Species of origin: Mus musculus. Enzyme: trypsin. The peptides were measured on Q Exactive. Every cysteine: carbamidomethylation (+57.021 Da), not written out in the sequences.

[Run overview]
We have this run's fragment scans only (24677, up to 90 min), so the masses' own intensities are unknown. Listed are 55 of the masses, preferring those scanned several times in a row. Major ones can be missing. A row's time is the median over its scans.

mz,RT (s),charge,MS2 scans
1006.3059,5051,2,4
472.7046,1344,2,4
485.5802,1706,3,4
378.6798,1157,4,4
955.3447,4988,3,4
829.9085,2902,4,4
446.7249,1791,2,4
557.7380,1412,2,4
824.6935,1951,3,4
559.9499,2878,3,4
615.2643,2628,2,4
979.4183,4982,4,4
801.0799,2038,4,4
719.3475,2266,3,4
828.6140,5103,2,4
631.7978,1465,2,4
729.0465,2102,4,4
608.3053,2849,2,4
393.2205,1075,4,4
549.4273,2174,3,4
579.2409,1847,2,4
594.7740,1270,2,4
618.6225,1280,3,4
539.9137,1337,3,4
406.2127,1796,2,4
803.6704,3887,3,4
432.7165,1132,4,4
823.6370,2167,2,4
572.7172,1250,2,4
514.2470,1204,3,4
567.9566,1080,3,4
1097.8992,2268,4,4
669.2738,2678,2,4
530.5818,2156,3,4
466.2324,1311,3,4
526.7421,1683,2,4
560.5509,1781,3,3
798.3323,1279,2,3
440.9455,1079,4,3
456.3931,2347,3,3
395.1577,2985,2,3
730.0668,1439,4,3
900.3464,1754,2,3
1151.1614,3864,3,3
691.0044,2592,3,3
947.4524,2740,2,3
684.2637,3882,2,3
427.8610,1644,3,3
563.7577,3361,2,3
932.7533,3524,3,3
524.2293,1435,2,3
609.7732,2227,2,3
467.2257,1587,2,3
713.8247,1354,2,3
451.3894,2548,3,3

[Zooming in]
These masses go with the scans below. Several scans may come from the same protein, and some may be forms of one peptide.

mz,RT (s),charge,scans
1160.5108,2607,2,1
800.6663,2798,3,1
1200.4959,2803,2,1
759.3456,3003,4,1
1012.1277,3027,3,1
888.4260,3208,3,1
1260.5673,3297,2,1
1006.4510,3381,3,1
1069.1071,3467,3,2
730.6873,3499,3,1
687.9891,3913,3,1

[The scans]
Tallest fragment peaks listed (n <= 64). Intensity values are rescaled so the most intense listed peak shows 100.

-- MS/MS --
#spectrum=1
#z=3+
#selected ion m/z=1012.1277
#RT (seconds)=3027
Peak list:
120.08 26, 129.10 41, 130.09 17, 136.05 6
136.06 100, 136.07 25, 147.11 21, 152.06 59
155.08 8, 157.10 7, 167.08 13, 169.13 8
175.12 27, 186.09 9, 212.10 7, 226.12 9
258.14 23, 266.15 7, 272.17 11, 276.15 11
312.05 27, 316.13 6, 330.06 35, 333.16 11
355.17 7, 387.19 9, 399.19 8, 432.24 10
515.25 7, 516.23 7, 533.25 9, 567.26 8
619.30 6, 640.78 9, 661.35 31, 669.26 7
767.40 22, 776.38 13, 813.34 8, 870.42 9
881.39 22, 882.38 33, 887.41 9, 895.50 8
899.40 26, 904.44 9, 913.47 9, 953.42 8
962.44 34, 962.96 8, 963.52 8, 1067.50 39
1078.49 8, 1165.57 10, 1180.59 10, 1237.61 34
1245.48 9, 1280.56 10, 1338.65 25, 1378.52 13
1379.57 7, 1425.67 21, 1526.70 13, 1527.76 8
First choice: QGFPDRES[+79.9663]PVSDLTSTGLYQDKQEEK
Match probability: 0.80
Not ruled out: QGFPDRESPVS[+79.9663]DLTSTGLYQDKQEEK - 0.20
Source protein: Microtubule-associated protein 1B (Map1b, P14873)
Peak annotations (best match):
| m/z | ion |
|---|---|
| 120.08 | F immonium |
| 129.10 | y(1)-H2O |
| 130.09 | y(1)-NH3 |
| 136.07 | Y immonium |
| 147.11 | y(1) |
| 186.09 | b(2) |
| 258.14 | y(2)-H2O |
| 276.15 | y(2) |
| 316.13 | b(3)-NH3 |
| 333.16 | b(3) |
| 387.19 | y(3)-H2O |
| 399.19 | int. PVSD |
| 515.25 | y(4)-H2O |
| 516.23 | y(4)-NH3 |
| 533.25 | y(4) |
| 619.30 | y(10) 2+ |
| 640.78 | b(11) 2+ |
| 661.35 | y(5) |
| 776.38 | y(6) |
| 813.34 | b(7)-NH3 |
| 887.41 | y(7)-NH3 |
| 899.40 | b(16) 2+ |
| 904.44 | y(7) |
| 1067.50 | y(8) |
| 1180.59 | y(9) |
| 1237.61 | y(10) |
| 1338.65 | y(11) |
| 1378.52 | b(12)-NH3 |
| 1425.67 | y(12) |
| 1526.70 | y(13) |

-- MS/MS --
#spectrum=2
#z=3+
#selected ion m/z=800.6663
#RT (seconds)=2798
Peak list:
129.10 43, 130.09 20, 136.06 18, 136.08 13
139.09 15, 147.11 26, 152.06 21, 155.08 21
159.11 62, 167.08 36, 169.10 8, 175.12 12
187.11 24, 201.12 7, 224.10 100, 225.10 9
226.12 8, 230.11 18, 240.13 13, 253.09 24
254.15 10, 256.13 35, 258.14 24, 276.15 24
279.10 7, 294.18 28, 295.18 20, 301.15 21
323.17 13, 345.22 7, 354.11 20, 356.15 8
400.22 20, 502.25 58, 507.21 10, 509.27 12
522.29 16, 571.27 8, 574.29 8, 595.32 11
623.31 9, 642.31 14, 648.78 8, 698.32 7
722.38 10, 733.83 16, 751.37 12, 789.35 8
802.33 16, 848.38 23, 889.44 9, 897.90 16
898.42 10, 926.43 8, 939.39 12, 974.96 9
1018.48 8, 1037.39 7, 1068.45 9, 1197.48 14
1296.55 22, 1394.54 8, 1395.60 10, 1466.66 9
First choice: SVS[+79.9663]PGVTQAVVEEHCAS[+79.9663]PEEK
Match probability: 0.95
Not ruled out: S[+79.9663]VSPGVTQAVVEEHCAS[+79.9663]PEEK - 0.05
Source protein: Microtubule-associated protein 1B (Map1b, P14873)
Peak annotations (best match):
| m/z | ion |
|---|---|
| 129.10 | y(1)-H2O |
| 130.09 | y(1)-NH3 |
| 147.11 | y(1) |
| 155.08 | int. PG |
| 159.11 | a(2) |
| 169.10 | b(2)-H2O |
| 187.11 | b(2) |
| 201.12 | int. VT |
| 230.11 | int. TQ |
| 254.15 | int. PGV |
| 256.13 | b(3)-H3PO4 |
| 258.14 | y(2)-H2O |
| 276.15 | y(2) |
| 301.15 | int. TQA |
| 354.11 | b(3) |
| 356.15 | int. PEE |
| 400.22 | int. VTQA |
| 502.25 | y(4) |
| 509.27 | b(6)-H3PO4 |
| 571.27 | y(5)-H3PO4 |
| 642.31 | y(6)-H3PO4 |
| 648.78 | y(11)-H3PO4 2+ |
| 698.32 | y(12)-H3PO4 2+ |
| 733.83 | y(13)-H3PO4 2+ |
| 802.33 | y(7)-H3PO4 |
| 848.38 | y(15)-H3PO4 2+ |
| 926.43 | y(17)-H3PO4 2+ |
| 939.39 | y(8)-H3PO4 |
| 974.96 | y(18)-H3PO4 2+ |
| 1068.45 | y(9)-H3PO4 |
| 1197.48 | y(10)-H3PO4 |
| 1296.55 | y(11)-H3PO4 |
| 1394.54 | y(11) |
| 1466.66 | y(13)-H3PO4 |

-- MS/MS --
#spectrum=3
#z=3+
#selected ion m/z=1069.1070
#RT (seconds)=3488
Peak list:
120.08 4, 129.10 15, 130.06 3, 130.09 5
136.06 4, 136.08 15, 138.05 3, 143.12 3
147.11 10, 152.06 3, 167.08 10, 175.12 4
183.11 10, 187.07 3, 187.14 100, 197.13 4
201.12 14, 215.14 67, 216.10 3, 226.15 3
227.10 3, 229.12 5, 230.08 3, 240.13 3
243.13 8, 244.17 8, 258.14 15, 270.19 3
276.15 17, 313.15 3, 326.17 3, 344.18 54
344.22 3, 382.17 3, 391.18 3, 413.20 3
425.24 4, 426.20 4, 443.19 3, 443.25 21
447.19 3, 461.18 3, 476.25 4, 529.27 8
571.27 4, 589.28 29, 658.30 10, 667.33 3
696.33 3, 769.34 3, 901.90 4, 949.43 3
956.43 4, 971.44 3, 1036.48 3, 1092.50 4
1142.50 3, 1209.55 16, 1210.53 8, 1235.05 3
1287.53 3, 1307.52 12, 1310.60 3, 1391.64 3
First choice: TLEVVS[+79.9663]PS[+79.9663]QSVTGSAGHTPYYQS[+79.9663]PTDEK
Match probability: 0.90
Not ruled out: nothing close
Source protein: Microtubule-associated protein 1B (Map1b, P14873)
Peak annotations:
| m/z | ion |
|---|---|
| 129.10 | y(1)-H2O |
| 130.09 | y(1)-NH3 |
| 136.08 | Y immonium |
| 147.11 | y(1) |
| 183.11 | int. VT-H2O |
| 187.14 | a(2) |
| 197.13 | b(2)-H2O |
| 201.12 | int. VT |
| 215.14 | b(2) |
| 216.10 | int. QS |
| 229.12 | int. EV |
| 243.13 | int. LE |
| 258.14 | y(2)-H2O |
| 276.15 | y(2) |
| 326.17 | b(3)-H2O |
| 344.18 | b(3) |
| 391.18 | y(3) |
| 425.24 | b(4)-H2O |
| 443.25 | b(4) |
| 571.27 | y(5)-H2O |
| 589.28 | y(5) |
| 658.30 | y(6)-H3PO4 |
| 949.43 | y(8)-H3PO4 |
| 1209.55 | y(10)-H3PO4 |
| 1287.53 | b(11) |
| 1307.52 | y(10) |
| 1310.60 | y(11)-H3PO4 |

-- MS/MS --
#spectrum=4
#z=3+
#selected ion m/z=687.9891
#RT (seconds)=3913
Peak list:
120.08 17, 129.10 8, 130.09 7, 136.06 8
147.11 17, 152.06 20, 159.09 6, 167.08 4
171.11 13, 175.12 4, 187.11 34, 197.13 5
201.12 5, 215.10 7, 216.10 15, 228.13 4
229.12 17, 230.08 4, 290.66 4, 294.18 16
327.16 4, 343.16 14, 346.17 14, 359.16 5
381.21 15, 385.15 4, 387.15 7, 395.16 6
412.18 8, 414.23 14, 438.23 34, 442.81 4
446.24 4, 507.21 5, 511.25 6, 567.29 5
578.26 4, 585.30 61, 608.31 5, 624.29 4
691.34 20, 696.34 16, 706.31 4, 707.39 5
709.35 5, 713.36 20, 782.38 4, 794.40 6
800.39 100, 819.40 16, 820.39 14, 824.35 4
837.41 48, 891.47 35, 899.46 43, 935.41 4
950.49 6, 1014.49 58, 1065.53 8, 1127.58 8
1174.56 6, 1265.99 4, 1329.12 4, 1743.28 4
First choice: LGGDVS[+79.9663]PTQIDVSQFGSFK
Match probability: 0.95
Not ruled out: nothing close
Source protein: Microtubule-associated protein 1B (Map1b, P14873)
Peak annotations:
| m/z | ion |
|---|---|
| 120.08 | F immonium |
| 129.10 | y(1)-H2O |
| 130.09 | y(1)-NH3 |
| 147.11 | y(1) |
| 171.11 | b(2) |
| 187.11 | int. VS |
| 201.12 | int. ID-CO |
| 215.10 | int. DV |
| 216.10 | int. SQ |
| 228.13 | b(3) |
| 229.12 | int. ID |
| 230.08 | int. GGD |
| 294.18 | y(2) |
| 327.16 | int. PTQ |
| 343.16 | b(4) |
| 381.21 | y(3) |
| 438.23 | y(4) |
| 511.25 | b(6)-H3PO4 |
| 567.29 | y(5)-H2O |
| 585.30 | y(5) |
| 608.31 | b(7)-H3PO4 |
| 696.34 | y(6)-NH3 |
| 709.35 | b(8)-H3PO4 |
| 713.36 | y(6) |
| 782.38 | y(7)-H2O |
| 800.39 | y(7) |
| 837.41 | b(9)-H3PO4 |
| 899.46 | y(8) |
| 950.49 | b(10)-H3PO4 |
| 1014.49 | y(9) |
| 1127.58 | y(10) |

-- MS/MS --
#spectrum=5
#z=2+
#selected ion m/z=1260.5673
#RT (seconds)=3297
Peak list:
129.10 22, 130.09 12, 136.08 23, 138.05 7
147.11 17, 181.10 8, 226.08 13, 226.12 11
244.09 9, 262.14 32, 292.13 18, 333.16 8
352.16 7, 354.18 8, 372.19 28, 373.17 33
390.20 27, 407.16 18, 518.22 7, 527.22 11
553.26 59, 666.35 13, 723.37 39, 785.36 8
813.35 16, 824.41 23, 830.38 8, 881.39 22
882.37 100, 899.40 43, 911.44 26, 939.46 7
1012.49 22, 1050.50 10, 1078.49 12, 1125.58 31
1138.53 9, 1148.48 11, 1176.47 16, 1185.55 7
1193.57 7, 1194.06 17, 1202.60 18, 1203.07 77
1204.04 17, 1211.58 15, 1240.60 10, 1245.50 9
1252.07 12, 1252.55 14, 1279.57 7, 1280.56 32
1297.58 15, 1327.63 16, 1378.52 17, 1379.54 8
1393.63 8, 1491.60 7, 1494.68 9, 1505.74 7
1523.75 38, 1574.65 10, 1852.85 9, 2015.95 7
First choice: QGFPDRES[+79.9663]PVSDLTSTGLYQDK
Match probability: 0.99
Not ruled out: nothing close
Source protein: Microtubule-associated protein 1B (Map1b, P14873)
Peak annotations:
| m/z | ion |
|---|---|
| 129.10 | y(1)-H2O |
| 130.09 | y(1)-NH3 |
| 136.08 | Y immonium |
| 147.11 | y(1) |
| 244.09 | int. QD |
| 262.14 | y(2) |
| 292.13 | int. YQ |
| 333.16 | b(3) |
| 372.19 | y(3)-H2O |
| 373.17 | y(3)-NH3 |
| 390.20 | y(3) |
| 407.16 | int. YQD |
| 527.22 | b(5)-H2O |
| 553.26 | y(4) |
| 666.35 | y(5) |
| 723.37 | y(6) |
| 813.35 | b(7)-NH3 |
| 824.41 | y(7) |
| 830.38 | b(7) |
| 911.44 | y(8) |
| 939.46 | y(17)-H3PO4 2+ |
| 1012.49 | y(9) |
| 1125.58 | y(10) |
| 1138.53 | b(21)-H3PO4 2+ |
| 1176.47 | b(10)-NH3 |
| 1211.58 | precursor-H3PO4 2+ |
| 1240.60 | y(11) |
| 1297.58 | b(12)-H3PO4 |
| 1327.63 | y(12) |
| 1378.52 | b(12)-NH3 |
| 1491.60 | b(13)-NH3 |
| 1505.74 | y(14)-H2O |
| 1523.75 | y(14) |

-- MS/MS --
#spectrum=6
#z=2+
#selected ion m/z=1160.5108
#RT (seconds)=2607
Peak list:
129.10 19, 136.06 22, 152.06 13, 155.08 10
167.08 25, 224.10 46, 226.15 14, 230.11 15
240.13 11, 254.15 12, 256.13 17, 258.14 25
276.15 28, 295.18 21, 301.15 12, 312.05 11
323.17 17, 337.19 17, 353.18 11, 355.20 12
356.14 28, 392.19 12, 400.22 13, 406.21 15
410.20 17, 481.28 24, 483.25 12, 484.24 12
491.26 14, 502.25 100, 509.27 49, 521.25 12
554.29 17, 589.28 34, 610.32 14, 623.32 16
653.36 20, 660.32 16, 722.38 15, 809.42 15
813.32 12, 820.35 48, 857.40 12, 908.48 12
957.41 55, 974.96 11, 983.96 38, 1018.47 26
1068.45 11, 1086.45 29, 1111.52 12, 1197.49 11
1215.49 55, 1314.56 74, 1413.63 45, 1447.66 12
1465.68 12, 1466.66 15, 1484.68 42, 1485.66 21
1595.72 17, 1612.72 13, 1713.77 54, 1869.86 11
Relative to scan 2, the neutral mass is about 79.97 Da lighter. Shared peaks include that scan's y(2) and y(4). Shifted by that mass: that scan's y(11) to 1314.56.
First choice: SVS[+79.9663]PGVTQAVVEEHCASPEEK
Match probability: 0.98
Not ruled out: nothing close
Source protein: Microtubule-associated protein 1B (Map1b, P14873)
Peak annotations:
| m/z | ion |
|---|---|
| 129.10 | y(1)-H2O |
| 155.08 | int. PG |
| 230.11 | int. TQ |
| 254.15 | int. PGV |
| 256.13 | b(3)-H3PO4 |
| 258.14 | y(2)-H2O |
| 276.15 | y(2) |
| 301.15 | int. TQA |
| 353.18 | b(4)-H3PO4 |
| 355.20 | int. PGVT |
| 356.14 | int. PEE |
| 400.22 | int. VTQA |
| 410.20 | b(5)-H3PO4 |
| 483.25 | int. PGVTQ |
| 484.24 | y(4)-H2O |
| 502.25 | y(4) |
| 509.27 | b(6)-H3PO4 |
| 554.29 | int. PGVTQA |
| 589.28 | y(5) |
| 610.32 | b(7)-H3PO4 |
| 660.32 | y(6) |
| 809.42 | b(9)-H3PO4 |
| 820.35 | y(7) |
| 857.40 | y(15) 2+ |
| 908.48 | b(10)-H3PO4 |
| 957.41 | y(8) |
| 974.96 | y(18)-H2O 2+ |
| 983.96 | y(18) 2+ |
| 1018.47 | y(19)-H3PO4 2+ |
| 1068.45 | y(9)-H2O |
| 1086.45 | y(9) |
| 1111.52 | precursor-H3PO4 2+ |
| 1197.49 | y(10)-H2O |
| 1215.49 | y(10) |
| 1314.56 | y(11) |
| 1413.63 | y(12) |
| 1466.66 | y(13)-H2O |
| 1484.68 | y(13) |
| 1612.72 | y(14) |
| 1713.77 | y(15) |
| 1869.86 | y(17) |

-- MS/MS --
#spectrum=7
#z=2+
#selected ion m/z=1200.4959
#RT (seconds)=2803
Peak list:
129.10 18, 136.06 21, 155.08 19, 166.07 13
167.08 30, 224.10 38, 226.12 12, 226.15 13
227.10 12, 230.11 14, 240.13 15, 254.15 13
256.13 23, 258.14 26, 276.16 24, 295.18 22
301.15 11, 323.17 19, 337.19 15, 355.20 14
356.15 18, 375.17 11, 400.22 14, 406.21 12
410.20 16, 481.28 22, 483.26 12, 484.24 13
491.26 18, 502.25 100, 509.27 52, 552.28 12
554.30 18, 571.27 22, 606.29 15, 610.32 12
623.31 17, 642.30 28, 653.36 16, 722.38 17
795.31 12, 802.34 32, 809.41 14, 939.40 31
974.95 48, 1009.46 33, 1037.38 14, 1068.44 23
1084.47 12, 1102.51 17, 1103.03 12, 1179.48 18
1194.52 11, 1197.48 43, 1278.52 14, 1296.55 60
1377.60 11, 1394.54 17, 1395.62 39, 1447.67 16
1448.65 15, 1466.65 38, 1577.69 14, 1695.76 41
The same neutral mass as scan 2, at another charge and at about the same time. Shared peaks include that scan's y(2), y(4) and y(11).
First choice: SVS[+79.9663]PGVTQAVVEEHCAS[+79.9663]PEEK
Match probability: 0.80
Not ruled out: S[+79.9663]VSPGVTQAVVEEHCAS[+79.9663]PEEK - 0.20
Source protein: Microtubule-associated protein 1B (Map1b, P14873)
Peak annotations (best match):
| m/z | ion |
|---|---|
| 129.10 | y(1)-H2O |
| 155.08 | int. PG |
| 227.10 | int. PE |
| 230.11 | int. TQ |
| 254.15 | int. PGV |
| 256.13 | b(3)-H3PO4 |
| 258.14 | y(2)-H2O |
| 276.16 | y(2) |
| 301.15 | int. TQA |
| 355.20 | int. PGVT |
| 356.15 | int. PEE |
| 400.22 | int. VTQA |
| 410.20 | b(5)-H3PO4 |
| 483.26 | int. PGVTQ |
| 484.24 | y(4)-H2O |
| 502.25 | y(4) |
| 509.27 | b(6)-H3PO4 |
| 554.30 | int. PGVTQA |
| 571.27 | y(5)-H3PO4 |
| 610.32 | b(7)-H3PO4 |
| 642.30 | y(6)-H3PO4 |
| 802.34 | y(7)-H3PO4 |
| 809.41 | b(9)-H3PO4 |
| 939.40 | y(8)-H3PO4 |
| 974.95 | y(18)-H3PO4 2+ |
| 1037.38 | y(8) |
| 1068.44 | y(9)-H3PO4 |
| 1197.48 | y(10)-H3PO4 |
| 1296.55 | y(11)-H3PO4 |
| 1394.54 | y(11) |
| 1395.62 | y(12)-H3PO4 |
| 1466.65 | y(13)-H3PO4 |
| 1695.76 | y(15)-H3PO4 |

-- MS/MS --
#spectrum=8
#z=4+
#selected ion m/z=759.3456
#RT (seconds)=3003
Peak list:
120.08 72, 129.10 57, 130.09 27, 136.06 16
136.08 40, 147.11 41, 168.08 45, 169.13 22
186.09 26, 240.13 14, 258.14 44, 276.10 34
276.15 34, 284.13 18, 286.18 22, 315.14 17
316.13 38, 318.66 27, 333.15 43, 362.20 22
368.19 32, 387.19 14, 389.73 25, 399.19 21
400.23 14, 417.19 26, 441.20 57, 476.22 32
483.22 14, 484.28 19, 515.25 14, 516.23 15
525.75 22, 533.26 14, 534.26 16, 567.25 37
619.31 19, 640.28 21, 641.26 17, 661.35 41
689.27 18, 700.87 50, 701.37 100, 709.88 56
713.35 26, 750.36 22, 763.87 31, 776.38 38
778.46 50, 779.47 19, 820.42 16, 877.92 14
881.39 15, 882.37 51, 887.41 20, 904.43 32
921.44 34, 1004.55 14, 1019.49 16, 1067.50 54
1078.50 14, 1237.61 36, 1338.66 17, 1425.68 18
Against scan 5, the neutral mass is about 514.23 Da heavier. Recurring here: scan 5's b(3) and y(1). Moved by the same mass: scan 5's y(2) to 776.38 (y(6) here), y(3) to 904.43 (y(7) here), y(4) to 1067.50 (y(8) here), y(6) to 1237.61 (y(10) here), y(7) to 1338.66 (y(11) here).
First choice: QGFPDRES[+79.9663]PVSDLTSTGLYQDKQEEK
Match probability: 0.99
Not ruled out: nothing close
Source protein: Microtubule-associated protein 1B (Map1b, P14873)
Peak annotations:
| m/z | ion |
|---|---|
| 120.08 | F immonium |
| 129.10 | y(1)-H2O |
| 130.09 | y(1)-NH3 |
| 136.08 | Y immonium |
| 147.11 | y(1) |
| 168.08 | b(2)-H2O |
| 186.09 | b(2) |
| 258.14 | y(2)-H2O |
| 276.15 | y(2) |
| 315.14 | b(3)-H2O |
| 316.13 | b(3)-NH3 |
| 333.15 | b(3) |
| 387.19 | y(3)-H2O |
| 399.19 | int. PVSD |
| 515.25 | y(4)-H2O |
| 516.23 | y(4)-NH3 |
| 533.26 | y(4) |
| 534.26 | y(8) 2+ |
| 619.31 | y(10) 2+ |
| 661.35 | y(5) |
| 689.27 | b(12)-H2O 2+ |
| 713.35 | y(12) 2+ |
| 763.87 | y(13) 2+ |
| 776.38 | y(6) |
| 820.42 | y(14) 2+ |
| 877.92 | y(15) 2+ |
| 887.41 | y(7)-NH3 |
| 904.43 | y(7) |
| 921.44 | y(16) 2+ |
| 1019.49 | y(18) 2+ |
| 1067.50 | y(8) |
| 1237.61 | y(10) |
| 1338.66 | y(11) |
| 1425.68 | y(12) |

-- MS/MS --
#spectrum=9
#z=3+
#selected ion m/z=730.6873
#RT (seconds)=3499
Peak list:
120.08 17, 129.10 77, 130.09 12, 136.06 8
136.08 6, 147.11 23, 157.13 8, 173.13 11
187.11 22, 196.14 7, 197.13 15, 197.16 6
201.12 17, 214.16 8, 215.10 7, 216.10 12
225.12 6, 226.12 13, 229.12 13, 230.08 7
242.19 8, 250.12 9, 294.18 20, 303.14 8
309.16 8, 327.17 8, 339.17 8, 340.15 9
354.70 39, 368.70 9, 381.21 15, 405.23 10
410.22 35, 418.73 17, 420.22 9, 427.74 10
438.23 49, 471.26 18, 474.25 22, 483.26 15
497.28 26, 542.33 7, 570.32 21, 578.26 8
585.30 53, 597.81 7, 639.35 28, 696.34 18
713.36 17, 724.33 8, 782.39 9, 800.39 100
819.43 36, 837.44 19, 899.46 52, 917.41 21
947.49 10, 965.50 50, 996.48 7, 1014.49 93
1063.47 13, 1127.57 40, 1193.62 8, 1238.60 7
Relative to scan 4, this peptide measures about 128.09 Da heavier. Recurring here: that scan's y(3), y(4), y(5), y(6), y(7), y(8), y(9) and y(10). Moved by the same mass: scan 4's b(4) to 471.26 (b(5) here).
First choice: KLGGDVS[+79.9663]PTQIDVSQFGSFK
Match probability: 0.99
Not ruled out: nothing close
Source protein: Microtubule-associated protein 1B (Map1b, P14873)
Peak annotations:
| m/z | ion |
|---|---|
| 120.08 | F immonium |
| 129.10 | y(1)-H2O |
| 130.09 | y(1)-NH3 |
| 147.11 | y(1) |
| 187.11 | int. VS |
| 201.12 | int. ID-CO |
| 215.10 | int. DV |
| 216.10 | int. SQ |
| 229.12 | int. ID |
| 230.08 | int. GGD |
| 242.19 | b(2) |
| 294.18 | y(2) |
| 309.16 | int. PTQ-H2O |
| 327.17 | int. PTQ |
| 368.70 | b(8)-H3PO4 2+ |
| 381.21 | y(3) |
| 420.22 | y(4)-H2O |
| 438.23 | y(4) |
| 471.26 | b(5) |
| 483.26 | b(10)-H3PO4 2+ |
| 542.33 | a(6) |
| 570.32 | b(6) |
| 585.30 | y(5) |
| 639.35 | b(7)-H3PO4 |
| 696.34 | y(6)-NH3 |
| 713.36 | y(6) |
| 782.39 | y(7)-H2O |
| 800.39 | y(7) |
| 837.44 | b(9)-H3PO4 |
| 899.46 | y(8) |
| 917.41 | b(9)-H2O |
| 965.50 | b(10)-H3PO4 |
| 996.48 | y(9)-H2O |
| 1014.49 | y(9) |
| 1127.57 | y(10) |
| 1193.62 | b(12)-H3PO4 |
| 1238.60 | y(11)-NH3 |

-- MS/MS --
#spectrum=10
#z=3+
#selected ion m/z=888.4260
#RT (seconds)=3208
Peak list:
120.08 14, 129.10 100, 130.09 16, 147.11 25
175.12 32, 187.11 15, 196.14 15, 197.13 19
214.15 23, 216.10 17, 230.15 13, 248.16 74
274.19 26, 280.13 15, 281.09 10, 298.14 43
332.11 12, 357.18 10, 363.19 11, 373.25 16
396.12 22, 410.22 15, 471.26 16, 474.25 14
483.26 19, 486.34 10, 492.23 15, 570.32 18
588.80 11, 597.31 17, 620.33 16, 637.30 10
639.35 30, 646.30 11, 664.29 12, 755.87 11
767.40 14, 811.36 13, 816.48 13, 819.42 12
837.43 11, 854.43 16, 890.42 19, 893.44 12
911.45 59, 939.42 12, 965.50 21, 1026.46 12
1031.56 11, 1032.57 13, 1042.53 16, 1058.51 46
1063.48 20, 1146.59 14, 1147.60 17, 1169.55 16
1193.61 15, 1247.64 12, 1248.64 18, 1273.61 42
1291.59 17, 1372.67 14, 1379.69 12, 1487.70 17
Relative to scan 9, this peptide measures about 473.22 Da heavier. The peaks in common include scan 9's b(5), b(6) and y(1). Moved by the same mass: that scan's y(2) to 767.40 (y(6) here), y(3) to 854.43 (y(7) here), y(4) to 911.45 (y(8) here), y(5) to 1058.51 (y(9) here), y(7) to 1273.61 (y(11) here).
First choice: KLGGDVS[+79.9663]PTQIDVSQFGSFKEDTK
Match probability: 0.98
Not ruled out: nothing close
Source protein: Microtubule-associated protein 1B (Map1b, P14873)
Peak annotations:
| m/z | ion |
|---|---|
| 120.08 | F immonium |
| 129.10 | y(1)-H2O |
| 130.09 | y(1)-NH3 |
| 147.11 | y(1) |
| 187.11 | int. VS |
| 216.10 | int. SQ |
| 230.15 | y(2)-H2O |
| 248.16 | y(2) |
| 357.18 | int. QID |
| 363.19 | y(3) |
| 471.26 | b(5) |
| 483.26 | b(10)-H3PO4 2+ |
| 492.23 | y(4) |
| 570.32 | b(6) |
| 597.31 | b(12)-H3PO4 2+ |
| 620.33 | y(5) |
| 637.30 | y(11) 2+ |
| 639.35 | b(7)-H3PO4 |
| 646.30 | b(12) 2+ |
| 767.40 | y(6) |
| 854.43 | y(7) |
| 893.44 | y(8)-H2O |
| 911.45 | y(8) |
| 965.50 | b(10)-H3PO4 |
| 1058.51 | y(9) |
| 1063.48 | b(10) |
| 1169.55 | y(10)-NH3 |
| 1193.61 | b(12)-H3PO4 |
| 1273.61 | y(11) |
| 1291.59 | b(12) |
| 1372.67 | y(12) |
| 1487.70 | y(13) |

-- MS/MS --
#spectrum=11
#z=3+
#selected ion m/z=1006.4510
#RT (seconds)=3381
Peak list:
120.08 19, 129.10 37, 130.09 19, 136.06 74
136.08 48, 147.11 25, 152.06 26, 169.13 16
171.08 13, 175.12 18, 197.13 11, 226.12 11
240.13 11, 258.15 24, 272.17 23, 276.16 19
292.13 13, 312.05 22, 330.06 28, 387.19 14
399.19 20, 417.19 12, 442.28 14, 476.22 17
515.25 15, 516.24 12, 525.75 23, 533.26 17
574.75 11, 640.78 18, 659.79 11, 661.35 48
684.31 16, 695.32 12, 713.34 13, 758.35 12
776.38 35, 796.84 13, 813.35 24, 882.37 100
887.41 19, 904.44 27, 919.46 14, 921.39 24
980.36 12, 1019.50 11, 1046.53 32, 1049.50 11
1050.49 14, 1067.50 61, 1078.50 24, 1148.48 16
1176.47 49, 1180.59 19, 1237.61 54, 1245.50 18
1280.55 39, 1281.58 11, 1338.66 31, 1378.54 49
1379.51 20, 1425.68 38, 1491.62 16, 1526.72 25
Relative to scan 8, this peptide measures about 17.02 Da lighter. Shared peaks include that scan's y(6), y(7), y(8), y(10), y(11), y(12), y(12) 2+ and y(18) 2+.
First choice: [-17.0265]-QGFPDRES[+79.9663]PVSDLTSTGLYQDKQEEK
Match probability: 0.99
Not ruled out: nothing close
Source protein: Microtubule-associated protein 1B (Map1b, P14873)
Peak annotations:
| m/z | ion |
|---|---|
| 120.08 | F immonium |
| 129.10 | y(1)-H2O |
| 130.09 | y(1)-NH3 |
| 136.08 | Y immonium |
| 147.11 | y(1) |
| 169.13 | int. PV-CO |
| 197.13 | int. PV |
| 258.15 | y(2)-H2O |
| 276.16 | y(2) |
| 292.13 | int. YQ |
| 387.19 | y(3)-H2O |
| 399.19 | int. PVSD |
| 515.25 | y(4)-H2O |
| 516.24 | y(4)-NH3 |
| 533.26 | y(4) |
| 640.78 | b(12)-H3PO4 2+ |
| 661.35 | y(5) |
| 684.31 | b(6) |
| 713.34 | y(12) 2+ |
| 758.35 | y(6)-H2O |
| 776.38 | y(6) |
| 796.84 | b(14) 2+ |
| 813.35 | b(7) |
| 882.37 | b(8)-H3PO4 |
| 887.41 | y(7)-NH3 |
| 904.44 | y(7) |
| 980.36 | b(8) |
| 1019.50 | y(18) 2+ |
| 1049.50 | y(8)-H2O |
| 1050.49 | y(8)-NH3 |
| 1067.50 | y(8) |
| 1078.50 | b(10)-H3PO4 |
| 1148.48 | a(10) |
| 1176.47 | b(10) |
| 1180.59 | y(9) |
| 1237.61 | y(10) |
| 1245.50 | b(11)-H2O |
| 1280.55 | b(12)-H3PO4 |
| 1338.66 | y(11) |
| 1378.54 | b(12) |
| 1425.68 | y(12) |
| 1491.62 | b(13) |
| 1526.72 | y(13) |

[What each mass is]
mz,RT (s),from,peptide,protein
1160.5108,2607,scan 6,SVS[+79.9663]PGVTQAVVEEHCASPEEK,Map1b
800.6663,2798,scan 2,SVS[+79.9663]PGVTQAVVEEHCAS[+79.9663]PEEK (site uncertain),Map1b
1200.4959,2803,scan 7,SVS[+79.9663]PGVTQAVVEEHCAS[+79.9663]PEEK (site uncertain),Map1b
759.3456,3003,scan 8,QGFPDRES[+79.9663]PVSDLTSTGLYQDKQEEK,Map1b
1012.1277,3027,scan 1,QGFPDRES[+79.9663]PVSDLTSTGLYQDKQEEK (site uncertain),Map1b
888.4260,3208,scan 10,KLGGDVS[+79.9663]PTQIDVSQFGSFKEDTK,Map1b
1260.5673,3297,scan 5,QGFPDRES[+79.9663]PVSDLTSTGLYQDK,Map1b
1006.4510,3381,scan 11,[-17.0265]-QGFPDRES[+79.9663]PVSDLTSTGLYQDKQEEK,Map1b
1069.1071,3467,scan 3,TLEVVS[+79.9663]PS[+79.9663]QSVTGSAGHTPYYQS[+79.9663]PTDEK,Map1b
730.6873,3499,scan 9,KLGGDVS[+79.9663]PTQIDVSQFGSFK,Map1b
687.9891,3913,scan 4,LGGDVS[+79.9663]PTQIDVSQFGSFK,Map1b

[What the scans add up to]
- Scans 1, 2, 3, 4, 5, 6, 7, 8, 9, 10 and 11: 7 peptides of Microtubule-associated protein 1B (Map1b, P14873). These scans cover residues 1291-1339, 1431-1456 and 1491-1514 of its 2464 residues.